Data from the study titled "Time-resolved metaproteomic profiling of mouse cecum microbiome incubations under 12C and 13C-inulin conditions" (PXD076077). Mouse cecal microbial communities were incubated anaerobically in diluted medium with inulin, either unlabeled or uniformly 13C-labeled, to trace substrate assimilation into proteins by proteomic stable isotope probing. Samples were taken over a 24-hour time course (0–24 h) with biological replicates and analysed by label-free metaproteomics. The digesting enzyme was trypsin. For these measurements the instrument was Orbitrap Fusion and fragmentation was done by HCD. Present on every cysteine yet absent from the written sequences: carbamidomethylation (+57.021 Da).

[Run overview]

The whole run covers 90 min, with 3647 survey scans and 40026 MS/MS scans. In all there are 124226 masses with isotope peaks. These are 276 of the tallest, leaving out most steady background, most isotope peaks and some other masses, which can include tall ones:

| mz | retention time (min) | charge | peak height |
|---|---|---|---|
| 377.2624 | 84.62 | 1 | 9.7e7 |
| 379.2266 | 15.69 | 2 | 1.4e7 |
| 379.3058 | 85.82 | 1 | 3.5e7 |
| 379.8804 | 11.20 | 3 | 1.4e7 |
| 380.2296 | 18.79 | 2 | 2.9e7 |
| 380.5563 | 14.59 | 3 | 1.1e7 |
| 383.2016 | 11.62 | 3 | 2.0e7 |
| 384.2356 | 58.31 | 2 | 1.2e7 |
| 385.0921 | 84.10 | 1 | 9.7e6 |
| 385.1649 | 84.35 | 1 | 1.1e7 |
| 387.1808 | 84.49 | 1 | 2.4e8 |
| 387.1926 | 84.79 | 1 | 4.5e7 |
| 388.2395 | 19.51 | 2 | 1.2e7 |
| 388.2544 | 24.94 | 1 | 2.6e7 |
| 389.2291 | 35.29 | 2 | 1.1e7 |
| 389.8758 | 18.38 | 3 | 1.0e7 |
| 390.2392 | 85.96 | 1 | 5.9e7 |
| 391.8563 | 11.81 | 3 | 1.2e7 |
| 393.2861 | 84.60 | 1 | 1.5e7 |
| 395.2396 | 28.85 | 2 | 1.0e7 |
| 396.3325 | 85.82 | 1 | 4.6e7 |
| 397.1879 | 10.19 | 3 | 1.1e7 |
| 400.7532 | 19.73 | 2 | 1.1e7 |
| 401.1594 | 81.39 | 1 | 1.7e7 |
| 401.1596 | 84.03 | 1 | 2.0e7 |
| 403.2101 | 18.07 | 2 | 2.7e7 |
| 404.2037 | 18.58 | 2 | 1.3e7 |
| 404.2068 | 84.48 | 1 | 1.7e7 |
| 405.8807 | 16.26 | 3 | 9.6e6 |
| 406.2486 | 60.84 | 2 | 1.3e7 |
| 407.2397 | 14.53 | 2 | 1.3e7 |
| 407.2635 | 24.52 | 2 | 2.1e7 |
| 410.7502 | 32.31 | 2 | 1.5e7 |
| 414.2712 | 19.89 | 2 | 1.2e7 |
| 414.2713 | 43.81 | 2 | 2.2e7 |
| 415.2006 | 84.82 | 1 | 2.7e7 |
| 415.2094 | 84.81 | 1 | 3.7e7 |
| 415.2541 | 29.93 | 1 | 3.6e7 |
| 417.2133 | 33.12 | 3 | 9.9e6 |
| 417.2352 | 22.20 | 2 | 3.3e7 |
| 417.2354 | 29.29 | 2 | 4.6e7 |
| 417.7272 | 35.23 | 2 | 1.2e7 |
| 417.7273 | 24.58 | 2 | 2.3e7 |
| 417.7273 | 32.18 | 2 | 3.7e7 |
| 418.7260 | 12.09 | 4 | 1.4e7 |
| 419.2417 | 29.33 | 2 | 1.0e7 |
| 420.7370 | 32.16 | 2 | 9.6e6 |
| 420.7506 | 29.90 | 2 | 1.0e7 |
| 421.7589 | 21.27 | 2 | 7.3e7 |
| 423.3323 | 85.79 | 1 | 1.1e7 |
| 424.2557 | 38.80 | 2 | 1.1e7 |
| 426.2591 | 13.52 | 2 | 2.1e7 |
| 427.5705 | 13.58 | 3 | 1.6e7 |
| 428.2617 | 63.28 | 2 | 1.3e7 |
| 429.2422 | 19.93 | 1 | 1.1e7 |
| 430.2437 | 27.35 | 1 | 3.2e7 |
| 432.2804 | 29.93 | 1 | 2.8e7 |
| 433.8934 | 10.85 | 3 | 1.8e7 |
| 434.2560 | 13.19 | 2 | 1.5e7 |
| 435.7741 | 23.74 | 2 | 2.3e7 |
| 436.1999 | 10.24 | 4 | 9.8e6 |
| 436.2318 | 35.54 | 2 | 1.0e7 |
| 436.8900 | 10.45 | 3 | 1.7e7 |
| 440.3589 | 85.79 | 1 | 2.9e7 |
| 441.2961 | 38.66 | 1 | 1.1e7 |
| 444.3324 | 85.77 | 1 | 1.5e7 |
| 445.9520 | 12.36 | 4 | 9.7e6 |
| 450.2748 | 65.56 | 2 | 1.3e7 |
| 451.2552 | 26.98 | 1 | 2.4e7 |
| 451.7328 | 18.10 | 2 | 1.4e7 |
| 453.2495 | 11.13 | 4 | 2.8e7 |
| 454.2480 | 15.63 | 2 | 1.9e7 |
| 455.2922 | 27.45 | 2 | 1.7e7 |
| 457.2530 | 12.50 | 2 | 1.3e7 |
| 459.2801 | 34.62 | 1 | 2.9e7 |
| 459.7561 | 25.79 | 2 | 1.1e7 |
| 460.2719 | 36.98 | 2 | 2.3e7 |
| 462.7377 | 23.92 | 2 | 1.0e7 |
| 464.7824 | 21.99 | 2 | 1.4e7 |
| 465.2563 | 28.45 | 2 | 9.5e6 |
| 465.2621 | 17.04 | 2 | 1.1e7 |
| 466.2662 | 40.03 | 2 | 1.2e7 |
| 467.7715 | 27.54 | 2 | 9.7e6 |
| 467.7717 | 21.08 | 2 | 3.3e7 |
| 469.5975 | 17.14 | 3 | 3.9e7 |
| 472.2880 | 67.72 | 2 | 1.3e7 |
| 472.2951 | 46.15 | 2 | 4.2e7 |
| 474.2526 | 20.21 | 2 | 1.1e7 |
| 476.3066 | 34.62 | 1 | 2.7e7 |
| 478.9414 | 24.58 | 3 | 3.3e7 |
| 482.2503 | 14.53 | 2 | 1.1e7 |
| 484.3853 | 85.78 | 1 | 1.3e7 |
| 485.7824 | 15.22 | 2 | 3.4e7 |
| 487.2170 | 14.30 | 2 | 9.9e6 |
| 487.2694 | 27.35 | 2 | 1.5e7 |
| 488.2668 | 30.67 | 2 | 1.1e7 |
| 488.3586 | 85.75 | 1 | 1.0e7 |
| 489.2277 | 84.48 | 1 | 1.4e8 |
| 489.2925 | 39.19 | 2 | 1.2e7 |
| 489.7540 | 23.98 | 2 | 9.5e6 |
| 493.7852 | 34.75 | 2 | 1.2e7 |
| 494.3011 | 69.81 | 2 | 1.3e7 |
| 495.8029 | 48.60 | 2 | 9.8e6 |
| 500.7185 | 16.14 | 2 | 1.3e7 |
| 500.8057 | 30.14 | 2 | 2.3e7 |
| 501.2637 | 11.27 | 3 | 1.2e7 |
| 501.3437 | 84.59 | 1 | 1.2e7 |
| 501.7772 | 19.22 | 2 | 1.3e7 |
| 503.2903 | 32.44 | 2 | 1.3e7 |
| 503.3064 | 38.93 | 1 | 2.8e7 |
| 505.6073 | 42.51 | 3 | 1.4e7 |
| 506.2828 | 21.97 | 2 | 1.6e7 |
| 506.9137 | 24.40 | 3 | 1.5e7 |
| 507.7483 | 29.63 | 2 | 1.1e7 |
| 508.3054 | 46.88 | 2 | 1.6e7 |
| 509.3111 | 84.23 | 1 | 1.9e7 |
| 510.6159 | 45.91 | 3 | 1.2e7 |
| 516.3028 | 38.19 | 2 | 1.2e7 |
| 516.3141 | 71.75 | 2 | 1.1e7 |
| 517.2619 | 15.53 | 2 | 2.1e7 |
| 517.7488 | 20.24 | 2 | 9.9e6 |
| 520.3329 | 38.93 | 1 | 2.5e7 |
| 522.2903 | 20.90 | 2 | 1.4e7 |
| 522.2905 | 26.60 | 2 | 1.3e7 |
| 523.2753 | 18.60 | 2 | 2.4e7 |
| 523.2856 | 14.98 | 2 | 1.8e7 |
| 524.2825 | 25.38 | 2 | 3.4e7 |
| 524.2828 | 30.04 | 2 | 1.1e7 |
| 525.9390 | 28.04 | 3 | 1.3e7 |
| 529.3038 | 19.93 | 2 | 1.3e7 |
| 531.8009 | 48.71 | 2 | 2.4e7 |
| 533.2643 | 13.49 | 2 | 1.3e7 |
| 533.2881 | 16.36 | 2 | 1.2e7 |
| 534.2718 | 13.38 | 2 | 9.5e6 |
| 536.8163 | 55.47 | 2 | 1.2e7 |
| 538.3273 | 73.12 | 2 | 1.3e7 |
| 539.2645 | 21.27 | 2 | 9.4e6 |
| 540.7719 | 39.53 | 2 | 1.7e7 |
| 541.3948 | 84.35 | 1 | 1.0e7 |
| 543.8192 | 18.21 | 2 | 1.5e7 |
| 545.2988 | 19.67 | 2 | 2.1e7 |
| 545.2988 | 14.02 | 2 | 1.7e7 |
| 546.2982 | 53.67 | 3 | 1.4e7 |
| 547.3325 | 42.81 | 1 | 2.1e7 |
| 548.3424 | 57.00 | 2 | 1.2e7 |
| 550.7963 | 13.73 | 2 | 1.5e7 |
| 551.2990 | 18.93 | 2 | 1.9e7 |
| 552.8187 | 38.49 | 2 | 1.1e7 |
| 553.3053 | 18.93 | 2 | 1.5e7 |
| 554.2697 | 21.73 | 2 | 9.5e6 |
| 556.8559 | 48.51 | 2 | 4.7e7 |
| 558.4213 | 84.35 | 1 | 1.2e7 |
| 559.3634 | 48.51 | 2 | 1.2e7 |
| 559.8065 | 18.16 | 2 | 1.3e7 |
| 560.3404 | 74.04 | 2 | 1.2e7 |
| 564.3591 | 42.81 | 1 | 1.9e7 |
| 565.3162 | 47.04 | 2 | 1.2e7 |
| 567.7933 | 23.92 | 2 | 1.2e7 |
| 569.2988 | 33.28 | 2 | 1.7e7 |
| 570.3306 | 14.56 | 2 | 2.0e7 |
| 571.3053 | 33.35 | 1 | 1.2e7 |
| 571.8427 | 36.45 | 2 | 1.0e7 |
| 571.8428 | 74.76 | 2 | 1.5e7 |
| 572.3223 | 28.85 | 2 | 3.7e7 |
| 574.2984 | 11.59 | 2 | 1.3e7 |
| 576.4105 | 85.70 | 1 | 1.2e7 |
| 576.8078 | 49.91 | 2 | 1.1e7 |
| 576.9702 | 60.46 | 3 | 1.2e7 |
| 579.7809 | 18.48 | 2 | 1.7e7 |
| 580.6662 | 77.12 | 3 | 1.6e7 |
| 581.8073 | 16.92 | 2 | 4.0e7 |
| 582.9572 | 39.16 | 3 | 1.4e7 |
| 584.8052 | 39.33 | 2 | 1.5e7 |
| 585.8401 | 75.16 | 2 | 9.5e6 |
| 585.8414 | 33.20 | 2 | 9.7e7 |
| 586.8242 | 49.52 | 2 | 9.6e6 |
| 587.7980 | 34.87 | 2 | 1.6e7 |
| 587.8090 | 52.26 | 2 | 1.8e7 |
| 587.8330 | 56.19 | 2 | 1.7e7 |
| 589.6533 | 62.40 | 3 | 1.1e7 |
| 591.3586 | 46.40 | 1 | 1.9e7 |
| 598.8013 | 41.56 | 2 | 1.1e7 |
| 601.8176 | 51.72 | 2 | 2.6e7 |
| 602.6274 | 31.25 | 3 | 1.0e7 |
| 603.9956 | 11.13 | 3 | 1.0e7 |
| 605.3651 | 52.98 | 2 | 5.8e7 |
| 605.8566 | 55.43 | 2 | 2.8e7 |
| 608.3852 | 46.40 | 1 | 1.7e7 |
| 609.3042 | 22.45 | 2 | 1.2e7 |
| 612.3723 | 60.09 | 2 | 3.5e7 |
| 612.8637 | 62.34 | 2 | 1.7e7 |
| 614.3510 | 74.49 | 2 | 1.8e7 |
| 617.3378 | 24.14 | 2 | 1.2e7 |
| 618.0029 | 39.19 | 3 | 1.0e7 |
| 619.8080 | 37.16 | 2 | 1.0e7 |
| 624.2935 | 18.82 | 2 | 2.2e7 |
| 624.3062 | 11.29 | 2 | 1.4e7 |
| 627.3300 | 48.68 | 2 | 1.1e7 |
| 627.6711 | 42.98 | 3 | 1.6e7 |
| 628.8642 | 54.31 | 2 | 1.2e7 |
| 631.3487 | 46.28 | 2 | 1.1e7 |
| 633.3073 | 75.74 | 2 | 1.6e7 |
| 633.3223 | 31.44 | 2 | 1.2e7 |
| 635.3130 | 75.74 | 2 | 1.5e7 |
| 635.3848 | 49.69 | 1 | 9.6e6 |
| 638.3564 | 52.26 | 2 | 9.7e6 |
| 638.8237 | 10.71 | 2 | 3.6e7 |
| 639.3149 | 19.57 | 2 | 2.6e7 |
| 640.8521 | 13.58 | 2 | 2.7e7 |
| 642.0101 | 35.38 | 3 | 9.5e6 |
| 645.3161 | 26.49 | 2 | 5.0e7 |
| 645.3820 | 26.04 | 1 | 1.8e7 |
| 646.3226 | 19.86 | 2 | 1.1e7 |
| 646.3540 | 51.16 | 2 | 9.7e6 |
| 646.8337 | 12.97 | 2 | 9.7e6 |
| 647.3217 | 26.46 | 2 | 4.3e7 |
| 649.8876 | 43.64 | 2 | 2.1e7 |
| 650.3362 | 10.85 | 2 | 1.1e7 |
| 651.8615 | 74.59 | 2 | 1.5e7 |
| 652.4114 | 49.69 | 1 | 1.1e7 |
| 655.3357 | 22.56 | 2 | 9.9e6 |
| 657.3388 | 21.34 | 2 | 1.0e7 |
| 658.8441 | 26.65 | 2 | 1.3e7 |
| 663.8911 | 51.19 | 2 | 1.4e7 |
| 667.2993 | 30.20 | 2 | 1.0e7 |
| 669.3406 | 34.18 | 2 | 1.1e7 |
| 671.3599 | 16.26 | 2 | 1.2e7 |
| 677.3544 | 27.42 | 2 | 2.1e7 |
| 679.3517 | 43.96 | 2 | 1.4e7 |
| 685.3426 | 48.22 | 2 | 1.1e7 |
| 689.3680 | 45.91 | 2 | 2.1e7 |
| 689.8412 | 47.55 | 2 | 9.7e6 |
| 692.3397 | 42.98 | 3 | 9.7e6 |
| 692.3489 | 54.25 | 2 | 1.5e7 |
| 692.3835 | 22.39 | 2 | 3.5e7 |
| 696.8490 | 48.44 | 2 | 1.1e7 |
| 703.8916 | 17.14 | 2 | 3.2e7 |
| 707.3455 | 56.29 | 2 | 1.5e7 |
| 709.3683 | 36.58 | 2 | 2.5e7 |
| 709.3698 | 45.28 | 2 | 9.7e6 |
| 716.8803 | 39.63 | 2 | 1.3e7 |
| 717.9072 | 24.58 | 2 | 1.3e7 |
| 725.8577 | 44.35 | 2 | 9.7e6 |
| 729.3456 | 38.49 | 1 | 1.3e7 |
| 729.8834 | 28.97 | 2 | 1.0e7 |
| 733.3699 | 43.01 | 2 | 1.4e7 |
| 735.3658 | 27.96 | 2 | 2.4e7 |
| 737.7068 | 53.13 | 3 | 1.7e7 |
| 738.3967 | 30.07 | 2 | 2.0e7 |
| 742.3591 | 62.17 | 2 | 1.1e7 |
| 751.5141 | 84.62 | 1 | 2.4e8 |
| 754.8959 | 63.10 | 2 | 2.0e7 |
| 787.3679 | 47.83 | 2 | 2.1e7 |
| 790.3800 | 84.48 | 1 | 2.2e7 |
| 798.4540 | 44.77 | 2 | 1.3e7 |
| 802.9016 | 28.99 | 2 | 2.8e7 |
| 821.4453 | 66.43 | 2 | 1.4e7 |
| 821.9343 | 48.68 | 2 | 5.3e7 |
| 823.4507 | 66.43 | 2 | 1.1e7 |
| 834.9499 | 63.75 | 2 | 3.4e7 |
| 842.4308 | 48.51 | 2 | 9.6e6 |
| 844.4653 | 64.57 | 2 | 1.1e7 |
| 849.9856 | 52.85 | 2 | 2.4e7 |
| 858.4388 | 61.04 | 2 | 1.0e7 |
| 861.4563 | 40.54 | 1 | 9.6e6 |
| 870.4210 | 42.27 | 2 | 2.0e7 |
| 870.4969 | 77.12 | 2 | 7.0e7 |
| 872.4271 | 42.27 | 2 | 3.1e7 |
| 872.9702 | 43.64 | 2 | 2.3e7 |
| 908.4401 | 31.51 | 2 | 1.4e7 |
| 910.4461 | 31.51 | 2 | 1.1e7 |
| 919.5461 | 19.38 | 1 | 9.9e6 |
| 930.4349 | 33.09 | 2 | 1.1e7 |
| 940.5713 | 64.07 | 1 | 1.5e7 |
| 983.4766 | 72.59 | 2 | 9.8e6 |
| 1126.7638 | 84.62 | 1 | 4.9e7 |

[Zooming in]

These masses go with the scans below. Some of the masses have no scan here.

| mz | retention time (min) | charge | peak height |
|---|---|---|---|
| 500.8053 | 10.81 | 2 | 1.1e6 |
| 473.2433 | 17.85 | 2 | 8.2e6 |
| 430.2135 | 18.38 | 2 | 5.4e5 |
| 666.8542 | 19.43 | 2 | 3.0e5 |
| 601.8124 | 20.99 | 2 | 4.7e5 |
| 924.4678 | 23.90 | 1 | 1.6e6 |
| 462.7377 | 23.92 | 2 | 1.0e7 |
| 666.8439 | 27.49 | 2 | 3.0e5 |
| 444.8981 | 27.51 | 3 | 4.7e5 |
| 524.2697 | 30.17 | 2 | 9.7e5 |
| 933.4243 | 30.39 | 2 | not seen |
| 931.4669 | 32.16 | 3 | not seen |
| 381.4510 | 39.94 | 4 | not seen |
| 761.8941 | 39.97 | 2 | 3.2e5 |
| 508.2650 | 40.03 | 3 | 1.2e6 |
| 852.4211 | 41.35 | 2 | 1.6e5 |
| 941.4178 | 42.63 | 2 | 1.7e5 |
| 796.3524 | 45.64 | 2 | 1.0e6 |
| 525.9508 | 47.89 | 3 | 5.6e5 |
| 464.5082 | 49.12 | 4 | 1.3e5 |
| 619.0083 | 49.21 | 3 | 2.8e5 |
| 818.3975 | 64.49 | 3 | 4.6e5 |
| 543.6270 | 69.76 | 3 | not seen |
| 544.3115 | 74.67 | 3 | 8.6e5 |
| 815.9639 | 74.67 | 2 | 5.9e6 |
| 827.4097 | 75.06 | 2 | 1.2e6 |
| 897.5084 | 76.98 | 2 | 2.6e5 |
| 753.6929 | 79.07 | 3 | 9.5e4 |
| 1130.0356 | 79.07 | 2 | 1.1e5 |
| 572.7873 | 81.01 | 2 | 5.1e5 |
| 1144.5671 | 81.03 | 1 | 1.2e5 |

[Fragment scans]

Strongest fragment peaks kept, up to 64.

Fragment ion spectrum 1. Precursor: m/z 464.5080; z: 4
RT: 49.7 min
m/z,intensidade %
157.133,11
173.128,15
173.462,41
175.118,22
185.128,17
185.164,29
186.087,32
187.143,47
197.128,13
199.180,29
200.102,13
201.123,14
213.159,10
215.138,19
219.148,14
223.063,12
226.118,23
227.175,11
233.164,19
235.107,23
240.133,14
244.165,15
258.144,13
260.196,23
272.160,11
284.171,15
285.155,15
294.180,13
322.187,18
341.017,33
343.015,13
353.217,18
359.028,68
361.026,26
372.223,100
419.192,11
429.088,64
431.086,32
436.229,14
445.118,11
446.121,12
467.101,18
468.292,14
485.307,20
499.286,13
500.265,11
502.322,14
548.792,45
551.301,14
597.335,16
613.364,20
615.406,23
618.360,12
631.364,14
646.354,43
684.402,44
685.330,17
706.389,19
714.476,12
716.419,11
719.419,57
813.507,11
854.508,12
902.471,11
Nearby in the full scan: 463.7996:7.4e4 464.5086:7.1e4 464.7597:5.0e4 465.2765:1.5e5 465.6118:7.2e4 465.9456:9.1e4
Fragment ions: 284.171: y2 +HK, 468.292: y4 +LA, 902.471: y8, 500.265: y9^2 +P, 548.792: y10^2 +P, 499.286: b5, 646.354: b6 +F, 618.360: a6
Best candidate: KVDVGFLPPDGYVLAHK
Reliability: strong

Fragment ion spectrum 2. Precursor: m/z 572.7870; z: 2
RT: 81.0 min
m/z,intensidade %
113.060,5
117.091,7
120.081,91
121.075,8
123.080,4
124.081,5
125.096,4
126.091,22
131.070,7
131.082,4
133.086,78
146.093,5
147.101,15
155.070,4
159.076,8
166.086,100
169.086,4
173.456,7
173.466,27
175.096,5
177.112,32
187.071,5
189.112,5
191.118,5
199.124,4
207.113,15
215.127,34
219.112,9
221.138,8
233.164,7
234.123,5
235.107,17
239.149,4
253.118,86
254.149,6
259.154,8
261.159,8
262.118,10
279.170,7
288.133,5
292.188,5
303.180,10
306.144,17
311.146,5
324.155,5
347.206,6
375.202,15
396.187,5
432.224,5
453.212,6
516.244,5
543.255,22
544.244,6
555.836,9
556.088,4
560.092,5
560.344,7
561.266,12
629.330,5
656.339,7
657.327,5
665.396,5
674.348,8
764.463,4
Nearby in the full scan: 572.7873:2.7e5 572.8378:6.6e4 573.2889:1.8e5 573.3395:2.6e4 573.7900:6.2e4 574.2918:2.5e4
Fragment ions: 166.086: y1 +F, 253.118: y2 +S, 324.155: y3 +A, 187.071: b2 +EG, 561.266: b5 +INF, 674.348: b6 +I, 235.107: y2-H2O, 306.144: y3-H2O, 453.212: y4-H2O, 396.187: b4-H2O, 543.255: b5-H2O, 544.244: b5-NH3, 656.339: b6-H2O, 657.327: b6-NH3, 159.076: a2, 191.118: internal FA-CO, 219.112: internal FA, 233.164: internal FI-CO, 234.123: internal NF-CO, 261.159: internal FI, 262.118: internal NF, 375.202: internal INF, 432.224: internal GINF, 120.081: immonium F
Best candidate: EGINFIFASF
Reliability: very strong

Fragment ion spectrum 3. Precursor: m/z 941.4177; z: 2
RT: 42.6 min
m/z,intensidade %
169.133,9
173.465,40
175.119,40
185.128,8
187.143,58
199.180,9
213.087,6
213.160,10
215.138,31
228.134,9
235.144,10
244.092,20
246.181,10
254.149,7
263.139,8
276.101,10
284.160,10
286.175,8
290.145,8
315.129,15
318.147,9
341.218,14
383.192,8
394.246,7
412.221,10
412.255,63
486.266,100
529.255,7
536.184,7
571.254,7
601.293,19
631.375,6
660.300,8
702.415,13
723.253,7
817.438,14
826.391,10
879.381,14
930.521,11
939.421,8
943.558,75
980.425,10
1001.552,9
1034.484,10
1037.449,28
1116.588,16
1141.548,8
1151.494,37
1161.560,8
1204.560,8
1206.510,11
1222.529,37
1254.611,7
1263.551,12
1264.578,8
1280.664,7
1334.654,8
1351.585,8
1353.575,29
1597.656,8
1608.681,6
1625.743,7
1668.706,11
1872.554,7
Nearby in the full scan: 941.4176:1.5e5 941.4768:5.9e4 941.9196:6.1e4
Fragment ions: 175.119: y1 +R, 290.145: y2 +D, 1351.585: y12, 215.138: b2 +LT, 826.391: b9-H2O, 187.143: a2, 228.134: internal AVG
Best candidate: LTEADAVGSEM(+15.99)EEGRDR via the M+1 peak
Reliability: moderate

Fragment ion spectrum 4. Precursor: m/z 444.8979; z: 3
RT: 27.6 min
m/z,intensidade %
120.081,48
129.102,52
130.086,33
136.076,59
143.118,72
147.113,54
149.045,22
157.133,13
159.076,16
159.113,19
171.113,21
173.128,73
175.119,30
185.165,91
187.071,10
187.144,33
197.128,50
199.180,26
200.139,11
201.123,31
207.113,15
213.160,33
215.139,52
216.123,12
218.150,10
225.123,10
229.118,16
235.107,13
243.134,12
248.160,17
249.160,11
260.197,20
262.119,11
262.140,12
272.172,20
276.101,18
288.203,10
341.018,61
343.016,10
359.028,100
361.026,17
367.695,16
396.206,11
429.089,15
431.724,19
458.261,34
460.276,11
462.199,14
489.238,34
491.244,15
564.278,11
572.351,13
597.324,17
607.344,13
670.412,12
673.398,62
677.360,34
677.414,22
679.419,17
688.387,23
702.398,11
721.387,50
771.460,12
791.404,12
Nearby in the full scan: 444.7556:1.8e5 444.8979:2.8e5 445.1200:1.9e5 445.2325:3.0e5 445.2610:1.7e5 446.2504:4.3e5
Fragment ions: 147.113: y1 +K, 248.160: y2 +T, 597.324: y5 +TFT, 367.695: y6^2 +H, 791.404: y7 +G, 396.206: y7^2, 431.724: y8^2 +A, 489.238: y9^2 +D, 243.134: b2 +EL, 129.102: y1-H2O, 130.086: y1-NH3, 225.123: b2-H2O, 215.139: a2, 120.081: immonium F
Best candidate: ELIDAGHTFTTK
Reliability: very strong

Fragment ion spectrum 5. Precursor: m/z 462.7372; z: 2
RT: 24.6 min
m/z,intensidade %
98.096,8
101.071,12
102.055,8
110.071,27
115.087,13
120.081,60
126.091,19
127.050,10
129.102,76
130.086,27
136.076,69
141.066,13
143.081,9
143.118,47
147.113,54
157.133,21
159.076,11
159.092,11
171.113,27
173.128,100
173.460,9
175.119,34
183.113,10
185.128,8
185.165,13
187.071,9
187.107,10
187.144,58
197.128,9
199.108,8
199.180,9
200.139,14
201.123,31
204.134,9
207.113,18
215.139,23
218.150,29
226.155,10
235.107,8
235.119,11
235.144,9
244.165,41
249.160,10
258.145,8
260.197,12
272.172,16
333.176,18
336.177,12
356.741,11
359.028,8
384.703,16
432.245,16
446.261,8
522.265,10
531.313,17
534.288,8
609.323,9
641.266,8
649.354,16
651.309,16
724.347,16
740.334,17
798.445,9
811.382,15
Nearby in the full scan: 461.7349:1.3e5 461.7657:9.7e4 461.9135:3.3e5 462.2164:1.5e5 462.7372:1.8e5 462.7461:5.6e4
Fragment ions: 147.113: y1 +K, 260.197: y2 +I, 446.261: y4 +DA, 724.347: y6 +YD, 811.382: y7 +S, 201.123: b2 +LS, 129.102: y1-H2O, 130.086: y1-NH3, 183.113: b2-H2O, 173.128: a2, 136.076: immonium Y
Best candidate: LSYDDAIK
Reliability: strong

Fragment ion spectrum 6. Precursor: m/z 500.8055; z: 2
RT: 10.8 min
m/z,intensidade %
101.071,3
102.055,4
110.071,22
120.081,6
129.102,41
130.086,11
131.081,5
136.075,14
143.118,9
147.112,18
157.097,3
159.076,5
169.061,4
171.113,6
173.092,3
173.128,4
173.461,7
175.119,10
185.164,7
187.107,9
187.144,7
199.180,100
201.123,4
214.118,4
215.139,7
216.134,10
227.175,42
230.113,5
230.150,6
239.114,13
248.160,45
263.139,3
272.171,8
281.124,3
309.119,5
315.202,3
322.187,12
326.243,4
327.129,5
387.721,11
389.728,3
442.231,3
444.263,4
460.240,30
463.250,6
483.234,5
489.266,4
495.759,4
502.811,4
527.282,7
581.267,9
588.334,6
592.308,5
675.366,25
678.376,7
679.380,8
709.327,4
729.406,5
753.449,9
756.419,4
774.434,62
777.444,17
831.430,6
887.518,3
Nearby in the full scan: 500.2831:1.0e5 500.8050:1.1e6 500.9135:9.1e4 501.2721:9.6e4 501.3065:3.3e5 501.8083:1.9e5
Fragment ions: 147.112: y1 +K, 248.160: y2 +T, 460.240: y4 +PD, 588.334: y5 +K, 675.366: y6 +S, 774.434: y7 +V, 387.721: y7^2, 887.518: y8 +I, 444.263: y8^2, 227.175: b2 +LI, 326.243: b3 +V, 753.449: b7, 129.102: y1-H2O, 130.086: y1-NH3, 230.150: y2-H2O, 442.231: y4-H2O, 756.419: y7-H2O, 199.180: a2, 187.107: internal VS, 216.134: internal SK, 315.202: internal VSK
Best candidate: LIVSKPDTK
Reliability: very strong

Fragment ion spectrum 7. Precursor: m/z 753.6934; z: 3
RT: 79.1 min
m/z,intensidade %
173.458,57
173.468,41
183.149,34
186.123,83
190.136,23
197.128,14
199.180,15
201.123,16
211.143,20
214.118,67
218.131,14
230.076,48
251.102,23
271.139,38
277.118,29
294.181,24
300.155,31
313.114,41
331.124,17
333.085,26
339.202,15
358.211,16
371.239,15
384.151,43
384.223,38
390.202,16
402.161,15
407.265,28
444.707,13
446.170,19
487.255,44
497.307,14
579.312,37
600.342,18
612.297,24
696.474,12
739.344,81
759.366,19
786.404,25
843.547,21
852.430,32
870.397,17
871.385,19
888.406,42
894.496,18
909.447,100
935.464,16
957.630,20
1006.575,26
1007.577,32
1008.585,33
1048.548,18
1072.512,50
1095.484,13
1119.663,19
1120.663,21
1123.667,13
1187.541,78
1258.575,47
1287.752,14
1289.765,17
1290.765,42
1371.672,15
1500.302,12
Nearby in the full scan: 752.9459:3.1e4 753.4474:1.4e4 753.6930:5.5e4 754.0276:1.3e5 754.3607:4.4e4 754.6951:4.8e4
Fragment ions: 294.181: y2 +FK, 407.265: y3 +L, 579.312: y5 +GD, 739.344: y6 +C, 852.430: y7 +I, 909.447: y8 +G, 1258.575: y11 +ADY, 230.076: b2 +ND, 331.124: b3 +T, 402.161: b4 +A, 612.297: b6 +PI, 759.366: b7 +F, 888.406: b8 +E, 313.114: b3-H2O, 384.151: b4-H2O, 870.397: b8-H2O, 871.385: b8-NH3, 183.149: internal PI-CO, 211.143: internal PI, 277.118: internal FE, 300.155: internal IAD, 333.085: internal CGD, 358.211: internal PIF, 390.202: internal IFE, 446.170: internal ICGD, 487.255: internal PIFE, 600.342: internal PIFEI
Best candidate: NDTAPIFEIADYGICGDLFK
Reliability: very strong

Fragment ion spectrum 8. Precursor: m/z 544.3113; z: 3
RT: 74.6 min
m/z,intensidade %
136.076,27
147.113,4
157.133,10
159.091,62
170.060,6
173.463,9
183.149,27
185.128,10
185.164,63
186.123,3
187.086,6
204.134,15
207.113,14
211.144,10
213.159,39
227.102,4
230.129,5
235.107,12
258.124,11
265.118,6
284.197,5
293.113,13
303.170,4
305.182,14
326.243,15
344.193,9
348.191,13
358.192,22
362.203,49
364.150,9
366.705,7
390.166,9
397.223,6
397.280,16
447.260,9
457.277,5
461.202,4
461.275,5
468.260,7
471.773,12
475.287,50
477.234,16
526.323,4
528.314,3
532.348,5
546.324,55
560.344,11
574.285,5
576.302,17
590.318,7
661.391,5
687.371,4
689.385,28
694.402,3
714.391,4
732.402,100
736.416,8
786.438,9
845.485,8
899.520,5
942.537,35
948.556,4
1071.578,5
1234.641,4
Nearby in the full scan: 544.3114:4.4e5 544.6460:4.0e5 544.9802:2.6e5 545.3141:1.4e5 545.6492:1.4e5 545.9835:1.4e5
Fragment ions: 147.113: y1 +K, 204.134: y2 +G, 305.182: y3 +T, 362.203: y4 +G, 475.287: y5 +I, 546.324: y6 +A, 732.402: y7 +W, 366.705: y7^2, 845.485: y8 +I, 942.537: y9 +P, 471.773: y9^2, 1071.578: y10 +E, 1234.641: y11 +Y, 213.159: b2 +LV, 326.243: b3 +I, 397.280: b4 +A, 560.344: b5 +Y, 689.385: b6 +E, 786.438: b7 +P, 899.520: b8 +I, 186.123: y2-H2O, 344.193: y4-H2O, 457.277: y5-H2O, 528.314: y6-H2O, 714.391: y7-H2O, 358.192: y7-NH3^2, 185.164: a2, 532.348: a5, 661.391: a6, 157.133: internal IA-CO, 183.149: internal PI-CO, 185.128: internal IA, 207.113: internal AY-CO, 211.144: internal PI, 227.102: internal EP, 230.129: internal WA-CO, 235.107: internal AY, 258.124: internal WA, 265.118: internal YE-CO, 284.197: internal VIA, 293.113: internal YE, 348.191: internal IAY, 364.150: internal AYE, 390.166: internal YEP, 397.223: internal PIW, 447.260: internal VIAY, 461.202: internal AYEP, 468.260: internal PIWA, 477.234: internal IAYE, 136.076: immonium Y, 159.091: immonium W
Best candidate: LVIAYEPIWAIGTGK
Reliability: strong
Alternative assignments: IVIAYEPIWAIGTGK, very weak
I/L variants: identical fragment masses.

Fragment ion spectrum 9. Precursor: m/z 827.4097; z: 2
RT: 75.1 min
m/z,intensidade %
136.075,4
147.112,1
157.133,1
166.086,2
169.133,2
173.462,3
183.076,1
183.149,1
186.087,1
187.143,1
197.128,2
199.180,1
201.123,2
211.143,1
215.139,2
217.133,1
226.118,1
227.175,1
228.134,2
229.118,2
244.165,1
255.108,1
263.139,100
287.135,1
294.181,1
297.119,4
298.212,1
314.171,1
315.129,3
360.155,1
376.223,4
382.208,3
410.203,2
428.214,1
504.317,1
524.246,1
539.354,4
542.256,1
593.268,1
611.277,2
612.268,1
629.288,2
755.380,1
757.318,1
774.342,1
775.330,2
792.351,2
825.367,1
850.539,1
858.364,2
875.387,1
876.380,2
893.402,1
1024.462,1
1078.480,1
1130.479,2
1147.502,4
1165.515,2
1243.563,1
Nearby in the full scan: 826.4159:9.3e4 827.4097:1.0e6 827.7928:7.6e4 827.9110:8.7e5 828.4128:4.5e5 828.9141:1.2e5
Fragment ions: 166.086: y1 +F, 263.139: y2 +P, 376.223: y3 +I, 315.129: b3 +EAN, 428.214: b4 +L, 542.256: b5 +N, 629.288: b6 +S, 792.351: b7 +Y, 893.402: b8 +T, 1078.480: b10 +GQ, 1165.515: b11 +S, 183.076: b2-H2O, 297.119: b3-H2O, 410.203: b4-H2O, 524.246: b5-H2O, 611.277: b6-H2O, 612.268: b6-NH3, 774.342: b7-H2O, 775.330: b7-NH3, 875.387: b8-H2O, 876.380: b8-NH3, 1147.502: b11-H2O, 287.135: a3, 183.149: internal IP-CO, 186.087: internal AN, 199.180: internal II-CO, 201.123: internal SI, 211.143: internal IP, 227.175: internal II, 228.134: internal NL, 136.075: immonium Y
Best candidate: EANLNSYTGQSIIPF
Reliability: very strong

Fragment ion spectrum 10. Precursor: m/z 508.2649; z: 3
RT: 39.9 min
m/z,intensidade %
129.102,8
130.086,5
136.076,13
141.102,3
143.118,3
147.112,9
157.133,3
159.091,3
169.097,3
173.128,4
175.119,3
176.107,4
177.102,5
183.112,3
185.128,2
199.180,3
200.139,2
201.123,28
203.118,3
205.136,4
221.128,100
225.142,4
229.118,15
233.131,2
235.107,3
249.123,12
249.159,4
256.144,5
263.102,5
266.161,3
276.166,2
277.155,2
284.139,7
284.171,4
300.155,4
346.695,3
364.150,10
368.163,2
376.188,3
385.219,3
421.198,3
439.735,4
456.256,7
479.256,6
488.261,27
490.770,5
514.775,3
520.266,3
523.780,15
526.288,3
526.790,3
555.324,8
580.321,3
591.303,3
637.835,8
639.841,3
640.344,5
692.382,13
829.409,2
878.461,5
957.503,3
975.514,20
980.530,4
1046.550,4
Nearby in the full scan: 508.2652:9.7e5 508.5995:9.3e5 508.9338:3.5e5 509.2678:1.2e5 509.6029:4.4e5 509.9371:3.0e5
Fragment ions: 147.112: y1 +K, 284.171: y2 +H, 385.219: y3 +T, 456.256: y4 +A, 555.324: y5 +V, 692.382: y6 +H, 346.695: y6^2, 878.461: y7 +W, 439.735: y7^2, 975.514: y8 +P, 488.261: y8^2, 1046.550: y9 +A, 523.780: y9^2, 580.321: y10^2 +I, 637.835: y11^2 +D, 249.123: b2 +TF, 364.150: b3 +D, 129.102: y1-H2O, 130.086: y1-NH3, 266.161: y2-H2O, 957.503: y8-H2O, 479.256: y8-H2O^2, 514.775: y9-H2O^2, 221.128: a2, 141.102: internal AP-CO, 157.133: internal IA-CO, 169.097: internal AP, 185.128: internal IA, 201.123: internal DI-CO, 229.118: internal DI, 235.107: internal FD-CO, 256.144: internal PW-CO, 263.102: internal FD, 284.139: internal PW, 300.155: internal DIA, 376.188: internal FDI, 421.198: internal PWH, 520.266: internal PWHV, 591.303: internal PWHVA, 159.091: immonium W
Best candidate: TFDIAPWHVATHK
Reliability: very strong

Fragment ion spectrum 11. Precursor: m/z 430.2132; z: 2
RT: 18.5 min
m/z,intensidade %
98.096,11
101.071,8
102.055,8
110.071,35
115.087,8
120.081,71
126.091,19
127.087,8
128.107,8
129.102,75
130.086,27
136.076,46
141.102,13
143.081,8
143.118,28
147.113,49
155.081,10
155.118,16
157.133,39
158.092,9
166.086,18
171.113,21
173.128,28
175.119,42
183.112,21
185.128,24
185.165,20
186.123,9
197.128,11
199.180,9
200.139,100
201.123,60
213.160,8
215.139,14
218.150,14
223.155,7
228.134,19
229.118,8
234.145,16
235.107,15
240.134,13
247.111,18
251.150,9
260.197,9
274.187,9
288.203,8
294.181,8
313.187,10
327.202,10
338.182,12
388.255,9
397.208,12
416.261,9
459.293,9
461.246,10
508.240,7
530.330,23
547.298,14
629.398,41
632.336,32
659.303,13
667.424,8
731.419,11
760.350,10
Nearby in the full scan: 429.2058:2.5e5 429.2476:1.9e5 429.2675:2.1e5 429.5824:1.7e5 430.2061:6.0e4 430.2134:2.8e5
Fragment ions: 147.113: y1 +K, 234.145: y2 +S, 397.208: y3 +Y, 659.303: y5 +FD, 760.350: y6 +T, 201.123: b2 +VT, 129.102: y1-H2O, 130.086: y1-NH3, 183.112: b2-H2O, 173.128: a2, 120.081: immonium F, 136.076: immonium Y
Best candidate: VTFDYSK
Reliability: very strong

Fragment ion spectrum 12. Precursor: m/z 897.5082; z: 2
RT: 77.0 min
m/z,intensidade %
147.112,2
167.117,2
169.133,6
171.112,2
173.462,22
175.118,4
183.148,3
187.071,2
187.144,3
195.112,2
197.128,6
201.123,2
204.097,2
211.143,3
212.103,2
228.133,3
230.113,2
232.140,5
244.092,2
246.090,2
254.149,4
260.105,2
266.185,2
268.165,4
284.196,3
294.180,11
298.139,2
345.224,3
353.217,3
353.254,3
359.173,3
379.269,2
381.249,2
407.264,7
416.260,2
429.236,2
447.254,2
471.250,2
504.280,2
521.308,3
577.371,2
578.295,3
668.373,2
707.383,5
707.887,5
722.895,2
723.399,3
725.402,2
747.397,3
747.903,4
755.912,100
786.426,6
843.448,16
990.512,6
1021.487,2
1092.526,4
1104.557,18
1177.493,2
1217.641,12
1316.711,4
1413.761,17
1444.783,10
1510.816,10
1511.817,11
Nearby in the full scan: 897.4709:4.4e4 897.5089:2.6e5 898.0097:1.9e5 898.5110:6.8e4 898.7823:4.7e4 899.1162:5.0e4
Fragment ions: 175.118: y1 +R, 232.140: y2 +G, 345.224: y3 +I, 416.260: y4 +A, 786.426: y7 +PCL, 843.448: y8 +G, 990.512: y9 +F, 1104.557: y10 +N, 1217.641: y11 +L, 1316.711: y12 +V, 1413.761: y13 +P, 707.383: y13^2, 1510.816: y14 +P, 755.912: y14^2, 171.112: b2 +LG, 284.196: b3 +I, 381.249: b4 +P, 577.371: b6 +PV, 747.397: y14-NH3^2, 266.185: b3-H2O, 353.254: a4, 167.117: internal PP-CO, 169.133: internal PV-CO, 183.148: internal IP-CO, 195.112: internal PP, 197.128: internal PV, 211.143: internal IP, 228.133: internal LN, 268.165: internal GIP, 294.180: internal PPV, 407.264: internal IPPV, 521.308: internal PPVLN, 668.373: internal PPVLNF, 707.887: y13^2 iso1, 747.903: y14-NH3^2 iso1, 1511.817: y14 iso1
Best candidate: LGIPPVLNFGPCLAIGR
Reliability: very strong

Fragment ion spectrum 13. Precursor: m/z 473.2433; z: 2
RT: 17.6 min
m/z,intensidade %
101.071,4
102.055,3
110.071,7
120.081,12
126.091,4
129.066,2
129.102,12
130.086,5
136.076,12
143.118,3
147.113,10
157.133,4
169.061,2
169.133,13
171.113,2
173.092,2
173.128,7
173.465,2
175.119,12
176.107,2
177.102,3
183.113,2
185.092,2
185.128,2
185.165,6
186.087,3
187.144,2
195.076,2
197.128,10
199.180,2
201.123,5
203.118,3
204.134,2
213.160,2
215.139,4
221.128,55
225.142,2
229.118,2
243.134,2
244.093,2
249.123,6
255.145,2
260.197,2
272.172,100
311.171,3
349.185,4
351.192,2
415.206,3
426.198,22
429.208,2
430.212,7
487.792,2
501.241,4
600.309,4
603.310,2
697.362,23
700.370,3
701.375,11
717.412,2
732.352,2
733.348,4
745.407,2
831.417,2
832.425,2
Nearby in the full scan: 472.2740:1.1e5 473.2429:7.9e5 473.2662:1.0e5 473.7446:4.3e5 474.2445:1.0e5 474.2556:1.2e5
Fragment ions: 175.119: y1 +R, 272.172: y2 +P, 501.241: y4 +ND, 600.309: y5 +V, 697.362: y6 +P, 349.185: y6^2, 249.123: b2 +TF, 255.145: y2-NH3, 221.128: a2, 169.133: internal PV-CO, 197.128: internal PV, 311.171: internal PVN, 426.198: internal PVND, 120.081: immonium F
Best candidate: TFPVNDPR
Reliability: strong

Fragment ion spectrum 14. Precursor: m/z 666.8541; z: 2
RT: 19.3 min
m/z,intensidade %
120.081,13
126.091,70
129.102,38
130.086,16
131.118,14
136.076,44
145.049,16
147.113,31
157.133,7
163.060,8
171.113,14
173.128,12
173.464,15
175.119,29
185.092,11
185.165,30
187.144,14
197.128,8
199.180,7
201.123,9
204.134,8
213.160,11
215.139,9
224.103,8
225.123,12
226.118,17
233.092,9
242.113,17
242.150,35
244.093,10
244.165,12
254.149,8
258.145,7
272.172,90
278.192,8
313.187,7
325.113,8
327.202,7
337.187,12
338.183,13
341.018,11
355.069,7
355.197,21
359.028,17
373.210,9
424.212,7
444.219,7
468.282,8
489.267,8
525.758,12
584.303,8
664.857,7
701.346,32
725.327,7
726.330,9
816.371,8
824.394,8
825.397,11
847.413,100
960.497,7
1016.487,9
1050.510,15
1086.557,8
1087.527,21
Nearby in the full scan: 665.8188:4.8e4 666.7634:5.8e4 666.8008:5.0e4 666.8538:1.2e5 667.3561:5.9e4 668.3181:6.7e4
Fragment ions: 147.113: y1 +K, 204.134: y2 +G, 847.413: y9, 424.212: y9^2, 960.497: y10 +L, 171.113: b2 +IG, 373.210: b4 +TT, 129.102: y1-H2O, 130.086: y1-NH3, 254.149: b3-H2O, 355.197: b4-H2O, 468.282: b5-H2O, 244.165: a3, 224.103: internal PSG-H2O, 242.113: internal PSG
Best candidate: IGTTLPSGEATTGK
Reliability: strong

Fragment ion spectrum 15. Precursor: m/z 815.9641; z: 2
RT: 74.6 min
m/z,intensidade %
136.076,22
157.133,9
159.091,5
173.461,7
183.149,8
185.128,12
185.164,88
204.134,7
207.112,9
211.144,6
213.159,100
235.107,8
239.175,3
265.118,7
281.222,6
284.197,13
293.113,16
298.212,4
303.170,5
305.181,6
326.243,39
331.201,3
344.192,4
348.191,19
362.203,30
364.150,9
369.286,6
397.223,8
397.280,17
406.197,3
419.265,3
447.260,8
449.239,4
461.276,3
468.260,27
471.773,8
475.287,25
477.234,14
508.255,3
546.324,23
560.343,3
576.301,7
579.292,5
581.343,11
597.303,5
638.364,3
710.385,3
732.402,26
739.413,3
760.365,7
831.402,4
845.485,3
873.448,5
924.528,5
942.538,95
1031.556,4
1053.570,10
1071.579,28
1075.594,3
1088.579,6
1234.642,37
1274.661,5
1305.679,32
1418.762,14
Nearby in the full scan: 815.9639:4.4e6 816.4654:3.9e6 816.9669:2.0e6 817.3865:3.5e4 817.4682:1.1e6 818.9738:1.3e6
Same neutral mass as scan 8, in a different charge state and at about the same time. Recurring here: that scan's y5, y6, y7, y8, y9, y9^2, y10 and y11.
Fragment ions: 204.134: y2 +GK, 305.181: y3 +T, 362.203: y4 +G, 475.287: y5 +I, 546.324: y6 +A, 732.402: y7 +W, 845.485: y8 +I, 942.538: y9 +P, 471.773: y9^2, 1071.579: y10 +E, 1234.642: y11 +Y, 1305.679: y12 +A, 1418.762: y13 +I, 213.159: b2 +LV, 326.243: b3 +I, 397.280: b4 +A, 560.343: b5 +Y, 344.192: y4-H2O, 924.528: y9-H2O, 1053.570: y10-H2O, 185.164: a2, 369.286: a4, 157.133: internal IA-CO, 183.149: internal PI-CO, 185.128: internal IA, 207.112: internal AY-CO, 211.144: internal PI, 235.107: internal AY, 265.118: internal YE-CO, 284.197: internal VIA, 293.113: internal YE, 348.191: internal IAY, 364.150: internal AYE, 397.223: internal PIW, 447.260: internal VIAY, 468.260: internal PIWA, 477.234: internal IAYE, 581.343: internal PIWAI, 638.364: internal PIWAIG, 136.076: immonium Y, 159.091: immonium W
Best candidate: LVIAYEPIWAIGTGK
Reliability: strong
Alternative assignments: IVIAYEPIWAIGTGK, very weak
I/L variants: identical fragment masses.

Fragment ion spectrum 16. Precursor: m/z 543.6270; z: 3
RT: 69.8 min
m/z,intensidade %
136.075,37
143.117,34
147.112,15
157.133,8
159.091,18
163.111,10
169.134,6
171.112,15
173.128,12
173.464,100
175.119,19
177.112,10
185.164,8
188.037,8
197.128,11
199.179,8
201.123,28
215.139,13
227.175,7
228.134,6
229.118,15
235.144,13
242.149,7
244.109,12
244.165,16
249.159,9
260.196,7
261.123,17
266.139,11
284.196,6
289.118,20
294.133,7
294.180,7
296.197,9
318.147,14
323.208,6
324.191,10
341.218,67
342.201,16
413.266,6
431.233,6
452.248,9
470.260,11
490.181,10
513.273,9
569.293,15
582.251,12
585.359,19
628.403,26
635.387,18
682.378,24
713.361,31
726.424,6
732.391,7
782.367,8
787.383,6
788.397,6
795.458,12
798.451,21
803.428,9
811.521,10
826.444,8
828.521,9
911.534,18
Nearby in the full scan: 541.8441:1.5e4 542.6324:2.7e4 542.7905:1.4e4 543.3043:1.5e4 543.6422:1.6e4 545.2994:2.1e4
Fragment ions: 147.112: y1 +K, 244.165: y2 +P, 171.112: y3^2 +P, 470.260: y4 +E, 713.361: y6 +GW, 826.444: y7 +L, 242.149: b2 +QL, 341.218: b3 +V, 732.391: b6 +VYE, 803.428: b7 +A, 452.248: y4-H2O, 323.208: b3-H2O, 324.191: b3-NH3, 136.075: immonium Y, 159.091: immonium W
Best candidate: QLVVYEALGWEPPK
Reliability: very strong

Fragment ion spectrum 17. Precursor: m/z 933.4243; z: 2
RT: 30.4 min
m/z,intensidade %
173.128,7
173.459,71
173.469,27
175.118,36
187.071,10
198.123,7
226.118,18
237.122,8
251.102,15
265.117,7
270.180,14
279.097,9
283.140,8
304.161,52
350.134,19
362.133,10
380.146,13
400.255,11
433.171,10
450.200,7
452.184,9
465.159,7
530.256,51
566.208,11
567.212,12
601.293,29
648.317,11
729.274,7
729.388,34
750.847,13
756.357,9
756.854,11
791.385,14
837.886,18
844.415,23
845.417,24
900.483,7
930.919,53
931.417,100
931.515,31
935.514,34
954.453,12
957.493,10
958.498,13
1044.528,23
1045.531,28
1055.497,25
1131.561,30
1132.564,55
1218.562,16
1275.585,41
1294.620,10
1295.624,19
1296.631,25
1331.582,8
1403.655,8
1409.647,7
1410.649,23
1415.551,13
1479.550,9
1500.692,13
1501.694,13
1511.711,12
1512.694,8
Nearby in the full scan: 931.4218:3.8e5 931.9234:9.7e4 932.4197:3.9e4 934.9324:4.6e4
Fragment ions: 175.118: y1 +R, 530.256: b5, 601.293: b6 +A, 844.415: b9 +VGS, 845.417: b9 iso1
Best candidate: LTEADAVGSEMEEGRDR via the M+1 peak
Reliability: very weak

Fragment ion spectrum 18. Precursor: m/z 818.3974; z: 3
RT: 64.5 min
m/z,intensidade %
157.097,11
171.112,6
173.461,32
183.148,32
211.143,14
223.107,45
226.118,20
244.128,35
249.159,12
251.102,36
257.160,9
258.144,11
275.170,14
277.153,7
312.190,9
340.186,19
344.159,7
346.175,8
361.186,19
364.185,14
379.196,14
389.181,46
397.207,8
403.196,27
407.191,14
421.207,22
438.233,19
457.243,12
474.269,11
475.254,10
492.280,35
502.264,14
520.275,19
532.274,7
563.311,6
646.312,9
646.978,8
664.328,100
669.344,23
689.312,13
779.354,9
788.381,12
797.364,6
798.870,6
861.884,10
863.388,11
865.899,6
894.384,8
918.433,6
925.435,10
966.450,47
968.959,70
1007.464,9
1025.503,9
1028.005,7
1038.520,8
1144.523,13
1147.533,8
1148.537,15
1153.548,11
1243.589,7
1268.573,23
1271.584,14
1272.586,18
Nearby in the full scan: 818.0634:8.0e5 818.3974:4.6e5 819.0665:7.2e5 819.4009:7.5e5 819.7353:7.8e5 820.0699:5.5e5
Fragment ions: 275.170: y2 +QK, 438.233: y3 +Y, 664.328: y5 +PE, 779.354: y6 +D, 894.384: y7 +D, 1007.464: y8 +L, 1144.523: y9 +H, 1243.589: y10 +V, 966.450: y16^2, 157.097: b2 +GV, 244.128: b3 +S, 407.191: b4 +Y, 520.275: b5 +L, 257.160: y2-H2O, 258.144: y2-NH3, 421.207: y3-NH3, 646.312: y5-H2O, 226.118: b3-H2O, 389.181: b4-H2O, 502.264: b5-H2O, 379.196: a4, 492.280: a5, 340.186: internal PIE, 346.175: internal SYL-H2O, 364.185: internal SYL, 397.207: internal PIEG, 689.312: internal PIEGYE
Best candidate: GVSYLPIEGYEVHLDDPEYQK via the M+2 peak
Reliability: very strong

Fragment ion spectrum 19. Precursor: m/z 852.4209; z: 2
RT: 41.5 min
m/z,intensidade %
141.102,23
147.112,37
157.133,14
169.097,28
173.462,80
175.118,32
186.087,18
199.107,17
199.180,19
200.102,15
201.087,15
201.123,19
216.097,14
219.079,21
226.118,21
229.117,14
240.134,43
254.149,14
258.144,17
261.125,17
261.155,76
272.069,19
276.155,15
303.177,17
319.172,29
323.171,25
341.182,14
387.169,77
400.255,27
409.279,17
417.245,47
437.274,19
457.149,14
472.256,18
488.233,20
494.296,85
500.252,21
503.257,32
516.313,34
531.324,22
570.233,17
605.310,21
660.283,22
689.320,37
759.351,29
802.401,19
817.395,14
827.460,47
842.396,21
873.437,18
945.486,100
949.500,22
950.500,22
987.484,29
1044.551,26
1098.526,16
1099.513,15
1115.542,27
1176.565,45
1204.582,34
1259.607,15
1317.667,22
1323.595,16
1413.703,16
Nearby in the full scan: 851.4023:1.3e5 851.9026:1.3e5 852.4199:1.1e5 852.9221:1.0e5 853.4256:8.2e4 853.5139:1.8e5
Fragment ions: 147.112: y1 +K, 276.155: y2 +E, 605.310: y5 +TEV, 945.486: y9, 1044.551: y10 +V, 1204.582: y11 +C, 1317.667: y12 +I, 169.097: b2 +PA, 240.134: b3 +A, 387.169: b4 +M(+15.99), 500.252: b5 +I, 660.283: b6 +C, 759.351: b7 +V, 258.144: y2-H2O, 323.171: b4-CH4SO, 141.102: a2, 472.256: a5, 341.182: internal VPSG
Best candidate: PAAM(+15.99)ICVPSGVTEVEK
Reliability: very strong

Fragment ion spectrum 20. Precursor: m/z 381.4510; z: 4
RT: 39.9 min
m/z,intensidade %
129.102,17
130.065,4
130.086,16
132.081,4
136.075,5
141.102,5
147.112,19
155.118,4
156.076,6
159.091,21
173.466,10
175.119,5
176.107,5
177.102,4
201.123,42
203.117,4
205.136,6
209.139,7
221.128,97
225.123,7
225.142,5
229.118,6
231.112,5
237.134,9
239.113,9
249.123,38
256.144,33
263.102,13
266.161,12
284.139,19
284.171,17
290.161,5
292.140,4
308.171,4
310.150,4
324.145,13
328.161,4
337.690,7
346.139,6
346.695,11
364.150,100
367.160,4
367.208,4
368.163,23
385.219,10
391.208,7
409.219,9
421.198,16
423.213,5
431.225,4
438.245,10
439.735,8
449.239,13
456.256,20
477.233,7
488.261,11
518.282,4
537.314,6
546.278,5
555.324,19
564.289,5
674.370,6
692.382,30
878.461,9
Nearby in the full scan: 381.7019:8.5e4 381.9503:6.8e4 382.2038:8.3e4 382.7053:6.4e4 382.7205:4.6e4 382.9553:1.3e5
The same neutral mass as scan 10, at another charge and at about the same time. Recurring here: scan 10's y3, y4, y5, y6, y6^2, y7, y7^2 and y8^2.
Fragment ions: 147.112: y1 +K, 284.171: y2 +H, 385.219: y3 +T, 456.256: y4 +A, 555.324: y5 +V, 692.382: y6 +H, 346.695: y6^2, 878.461: y7 +W, 439.735: y7^2, 488.261: y8^2 +P, 249.123: b2 +TF, 364.150: b3 +D, 477.233: b4 +I, 129.102: y1-H2O, 130.086: y1-NH3, 266.161: y2-H2O, 367.208: y3-H2O, 438.245: y4-H2O, 537.314: y5-H2O, 674.370: y6-H2O, 337.690: y6-H2O^2, 431.225: y7-NH3^2, 231.112: b2-H2O, 346.139: b3-H2O, 221.128: a2, 449.239: a4, 201.123: internal DI-CO, 209.139: internal HV-CO, 229.118: internal DI, 237.134: internal HV, 239.113: internal TH, 256.144: internal PW-CO, 263.102: internal FD, 284.139: internal PW, 292.140: internal ATH-H2O, 308.171: internal HVA, 310.150: internal ATH, 324.145: internal WH, 409.219: internal HVAT, 421.198: internal PWH, 423.213: internal WHV, 159.091: immonium W
Best candidate: TFDIAPWHVATHK
Reliability: very strong

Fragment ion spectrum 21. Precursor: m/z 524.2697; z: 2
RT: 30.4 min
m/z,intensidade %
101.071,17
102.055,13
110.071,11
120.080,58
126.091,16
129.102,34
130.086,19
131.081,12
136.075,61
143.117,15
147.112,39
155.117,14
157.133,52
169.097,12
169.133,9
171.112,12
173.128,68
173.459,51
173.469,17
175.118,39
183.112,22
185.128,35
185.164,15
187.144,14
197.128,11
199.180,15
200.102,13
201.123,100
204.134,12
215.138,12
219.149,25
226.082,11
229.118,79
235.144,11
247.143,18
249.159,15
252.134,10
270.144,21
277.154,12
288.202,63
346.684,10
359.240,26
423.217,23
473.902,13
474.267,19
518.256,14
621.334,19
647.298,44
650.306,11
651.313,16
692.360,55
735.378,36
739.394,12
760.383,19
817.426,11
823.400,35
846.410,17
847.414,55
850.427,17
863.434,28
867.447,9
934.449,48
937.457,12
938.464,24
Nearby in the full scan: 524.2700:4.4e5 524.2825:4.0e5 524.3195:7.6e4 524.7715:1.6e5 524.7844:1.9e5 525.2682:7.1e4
Fragment ions: 175.118: y1 +R, 288.202: y2 +L, 518.256: y4 +DD, 647.298: y5 +E, 760.383: y6 +I, 847.414: y7 +S, 934.449: y8 +S, 201.123: b2 +IS, 183.112: b2-H2O, 270.144: b3-H2O, 173.128: a2, 102.055: immonium E
Best candidate: ISSIEDDLR
Reliability: very strong
Probable second peptide in the scan: LAQNFDALR, 2+, precursor 524.28. Ions: 185.128: b2, 359.240: y3, 474.267: y4, 621.334: y5, 735.378: y6, 863.434: y7

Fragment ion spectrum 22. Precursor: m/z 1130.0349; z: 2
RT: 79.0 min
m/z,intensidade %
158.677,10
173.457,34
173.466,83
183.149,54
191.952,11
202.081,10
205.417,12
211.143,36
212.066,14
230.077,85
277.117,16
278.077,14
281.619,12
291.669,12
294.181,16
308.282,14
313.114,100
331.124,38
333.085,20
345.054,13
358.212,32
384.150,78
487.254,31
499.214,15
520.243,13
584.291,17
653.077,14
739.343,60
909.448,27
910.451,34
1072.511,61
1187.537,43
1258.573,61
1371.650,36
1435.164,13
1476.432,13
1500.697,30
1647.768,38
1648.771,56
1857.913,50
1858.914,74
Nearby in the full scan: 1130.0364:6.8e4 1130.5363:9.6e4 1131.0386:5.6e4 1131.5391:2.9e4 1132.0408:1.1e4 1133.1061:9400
Same neutral mass as scan 7, in a different charge state and at about the same time. Recurring here: that scan's b2, b3, y2, y6, y8 and y11.
Fragment ions: 294.181: y2 +FK, 739.343: y6, 909.448: y8 +GI, 1258.573: y11 +ADY, 1371.650: y12 +I, 1500.697: y13 +E, 1647.768: y14 +F, 1857.913: y16 +PI, 230.077: b2 +ND, 331.124: b3 +T, 499.214: b5 +AP, 212.066: b2-H2O, 313.114: b3-H2O, 384.150: b4-H2O, 202.081: a2, 183.149: internal PI-CO, 211.143: internal PI, 277.117: internal FE, 333.085: internal CGD, 358.212: internal PIF, 487.254: internal PIFE, 1648.771: y14 iso1, 1858.914: y16 iso1
Best candidate: NDTAPIFEIADYGICGDLFK
Reliability: very strong

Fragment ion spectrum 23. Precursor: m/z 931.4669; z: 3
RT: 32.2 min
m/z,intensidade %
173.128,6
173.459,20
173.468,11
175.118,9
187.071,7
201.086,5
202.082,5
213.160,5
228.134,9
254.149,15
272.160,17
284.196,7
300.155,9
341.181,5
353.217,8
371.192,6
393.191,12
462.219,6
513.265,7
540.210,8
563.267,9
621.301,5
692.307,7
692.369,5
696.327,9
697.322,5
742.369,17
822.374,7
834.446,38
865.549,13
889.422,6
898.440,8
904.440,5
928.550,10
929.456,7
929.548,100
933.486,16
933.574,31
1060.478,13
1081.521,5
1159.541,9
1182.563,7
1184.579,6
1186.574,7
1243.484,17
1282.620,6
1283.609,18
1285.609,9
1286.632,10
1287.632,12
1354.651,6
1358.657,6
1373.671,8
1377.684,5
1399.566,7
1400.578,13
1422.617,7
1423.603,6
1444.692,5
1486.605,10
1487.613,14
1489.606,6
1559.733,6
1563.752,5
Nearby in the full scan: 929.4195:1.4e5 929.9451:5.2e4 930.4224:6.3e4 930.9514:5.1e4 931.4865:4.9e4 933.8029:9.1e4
Fragment ions: no ion series assigned
Best candidate: unassigned

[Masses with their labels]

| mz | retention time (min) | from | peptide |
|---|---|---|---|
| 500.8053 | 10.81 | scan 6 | LIVSKPDTK |
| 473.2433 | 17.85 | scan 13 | TFPVNDPR |
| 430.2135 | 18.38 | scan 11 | VTFDYSK |
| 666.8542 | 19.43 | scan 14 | IGTTLPSGEATTGK |
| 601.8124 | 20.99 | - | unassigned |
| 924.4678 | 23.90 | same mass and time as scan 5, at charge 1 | LSYDDAIK |
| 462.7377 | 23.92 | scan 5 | LSYDDAIK |
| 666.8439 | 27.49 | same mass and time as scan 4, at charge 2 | ELIDAGHTFTTK |
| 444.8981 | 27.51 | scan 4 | ELIDAGHTFTTK |
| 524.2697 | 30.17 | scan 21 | ISSIEDDLR |
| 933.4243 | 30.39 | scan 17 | LTEADAVGSEMEEGRDR via the M+1 peak (only a guess) |
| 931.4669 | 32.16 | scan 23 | unassigned |
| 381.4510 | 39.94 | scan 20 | TFDIAPWHVATHK |
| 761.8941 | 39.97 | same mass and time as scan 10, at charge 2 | TFDIAPWHVATHK |
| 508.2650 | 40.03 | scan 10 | TFDIAPWHVATHK |
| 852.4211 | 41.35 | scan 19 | PAAM(+15.99)ICVPSGVTEVEK |
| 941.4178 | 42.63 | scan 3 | LTEADAVGSEM(+15.99)EEGRDR via the M+1 peak (uncertain) |
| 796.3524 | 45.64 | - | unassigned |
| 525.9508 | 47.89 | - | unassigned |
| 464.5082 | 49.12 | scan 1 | KVDVGFLPPDGYVLAHK |
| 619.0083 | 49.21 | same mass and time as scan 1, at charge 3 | KVDVGFLPPDGYVLAHK |
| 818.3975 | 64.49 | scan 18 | GVSYLPIEGYEVHLDDPEYQK via the M+2 peak |
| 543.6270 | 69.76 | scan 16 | QLVVYEALGWEPPK |
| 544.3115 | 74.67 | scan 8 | LVIAYEPIWAIGTGK |
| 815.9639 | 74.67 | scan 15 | LVIAYEPIWAIGTGK |
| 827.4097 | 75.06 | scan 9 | EANLNSYTGQSIIPF |
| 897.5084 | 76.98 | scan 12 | LGIPPVLNFGPCLAIGR |
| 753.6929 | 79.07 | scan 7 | NDTAPIFEIADYGICGDLFK |
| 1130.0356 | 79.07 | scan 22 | NDTAPIFEIADYGICGDLFK |
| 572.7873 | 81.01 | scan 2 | EGINFIFASF |
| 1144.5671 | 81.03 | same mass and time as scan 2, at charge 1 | EGINFIFASF |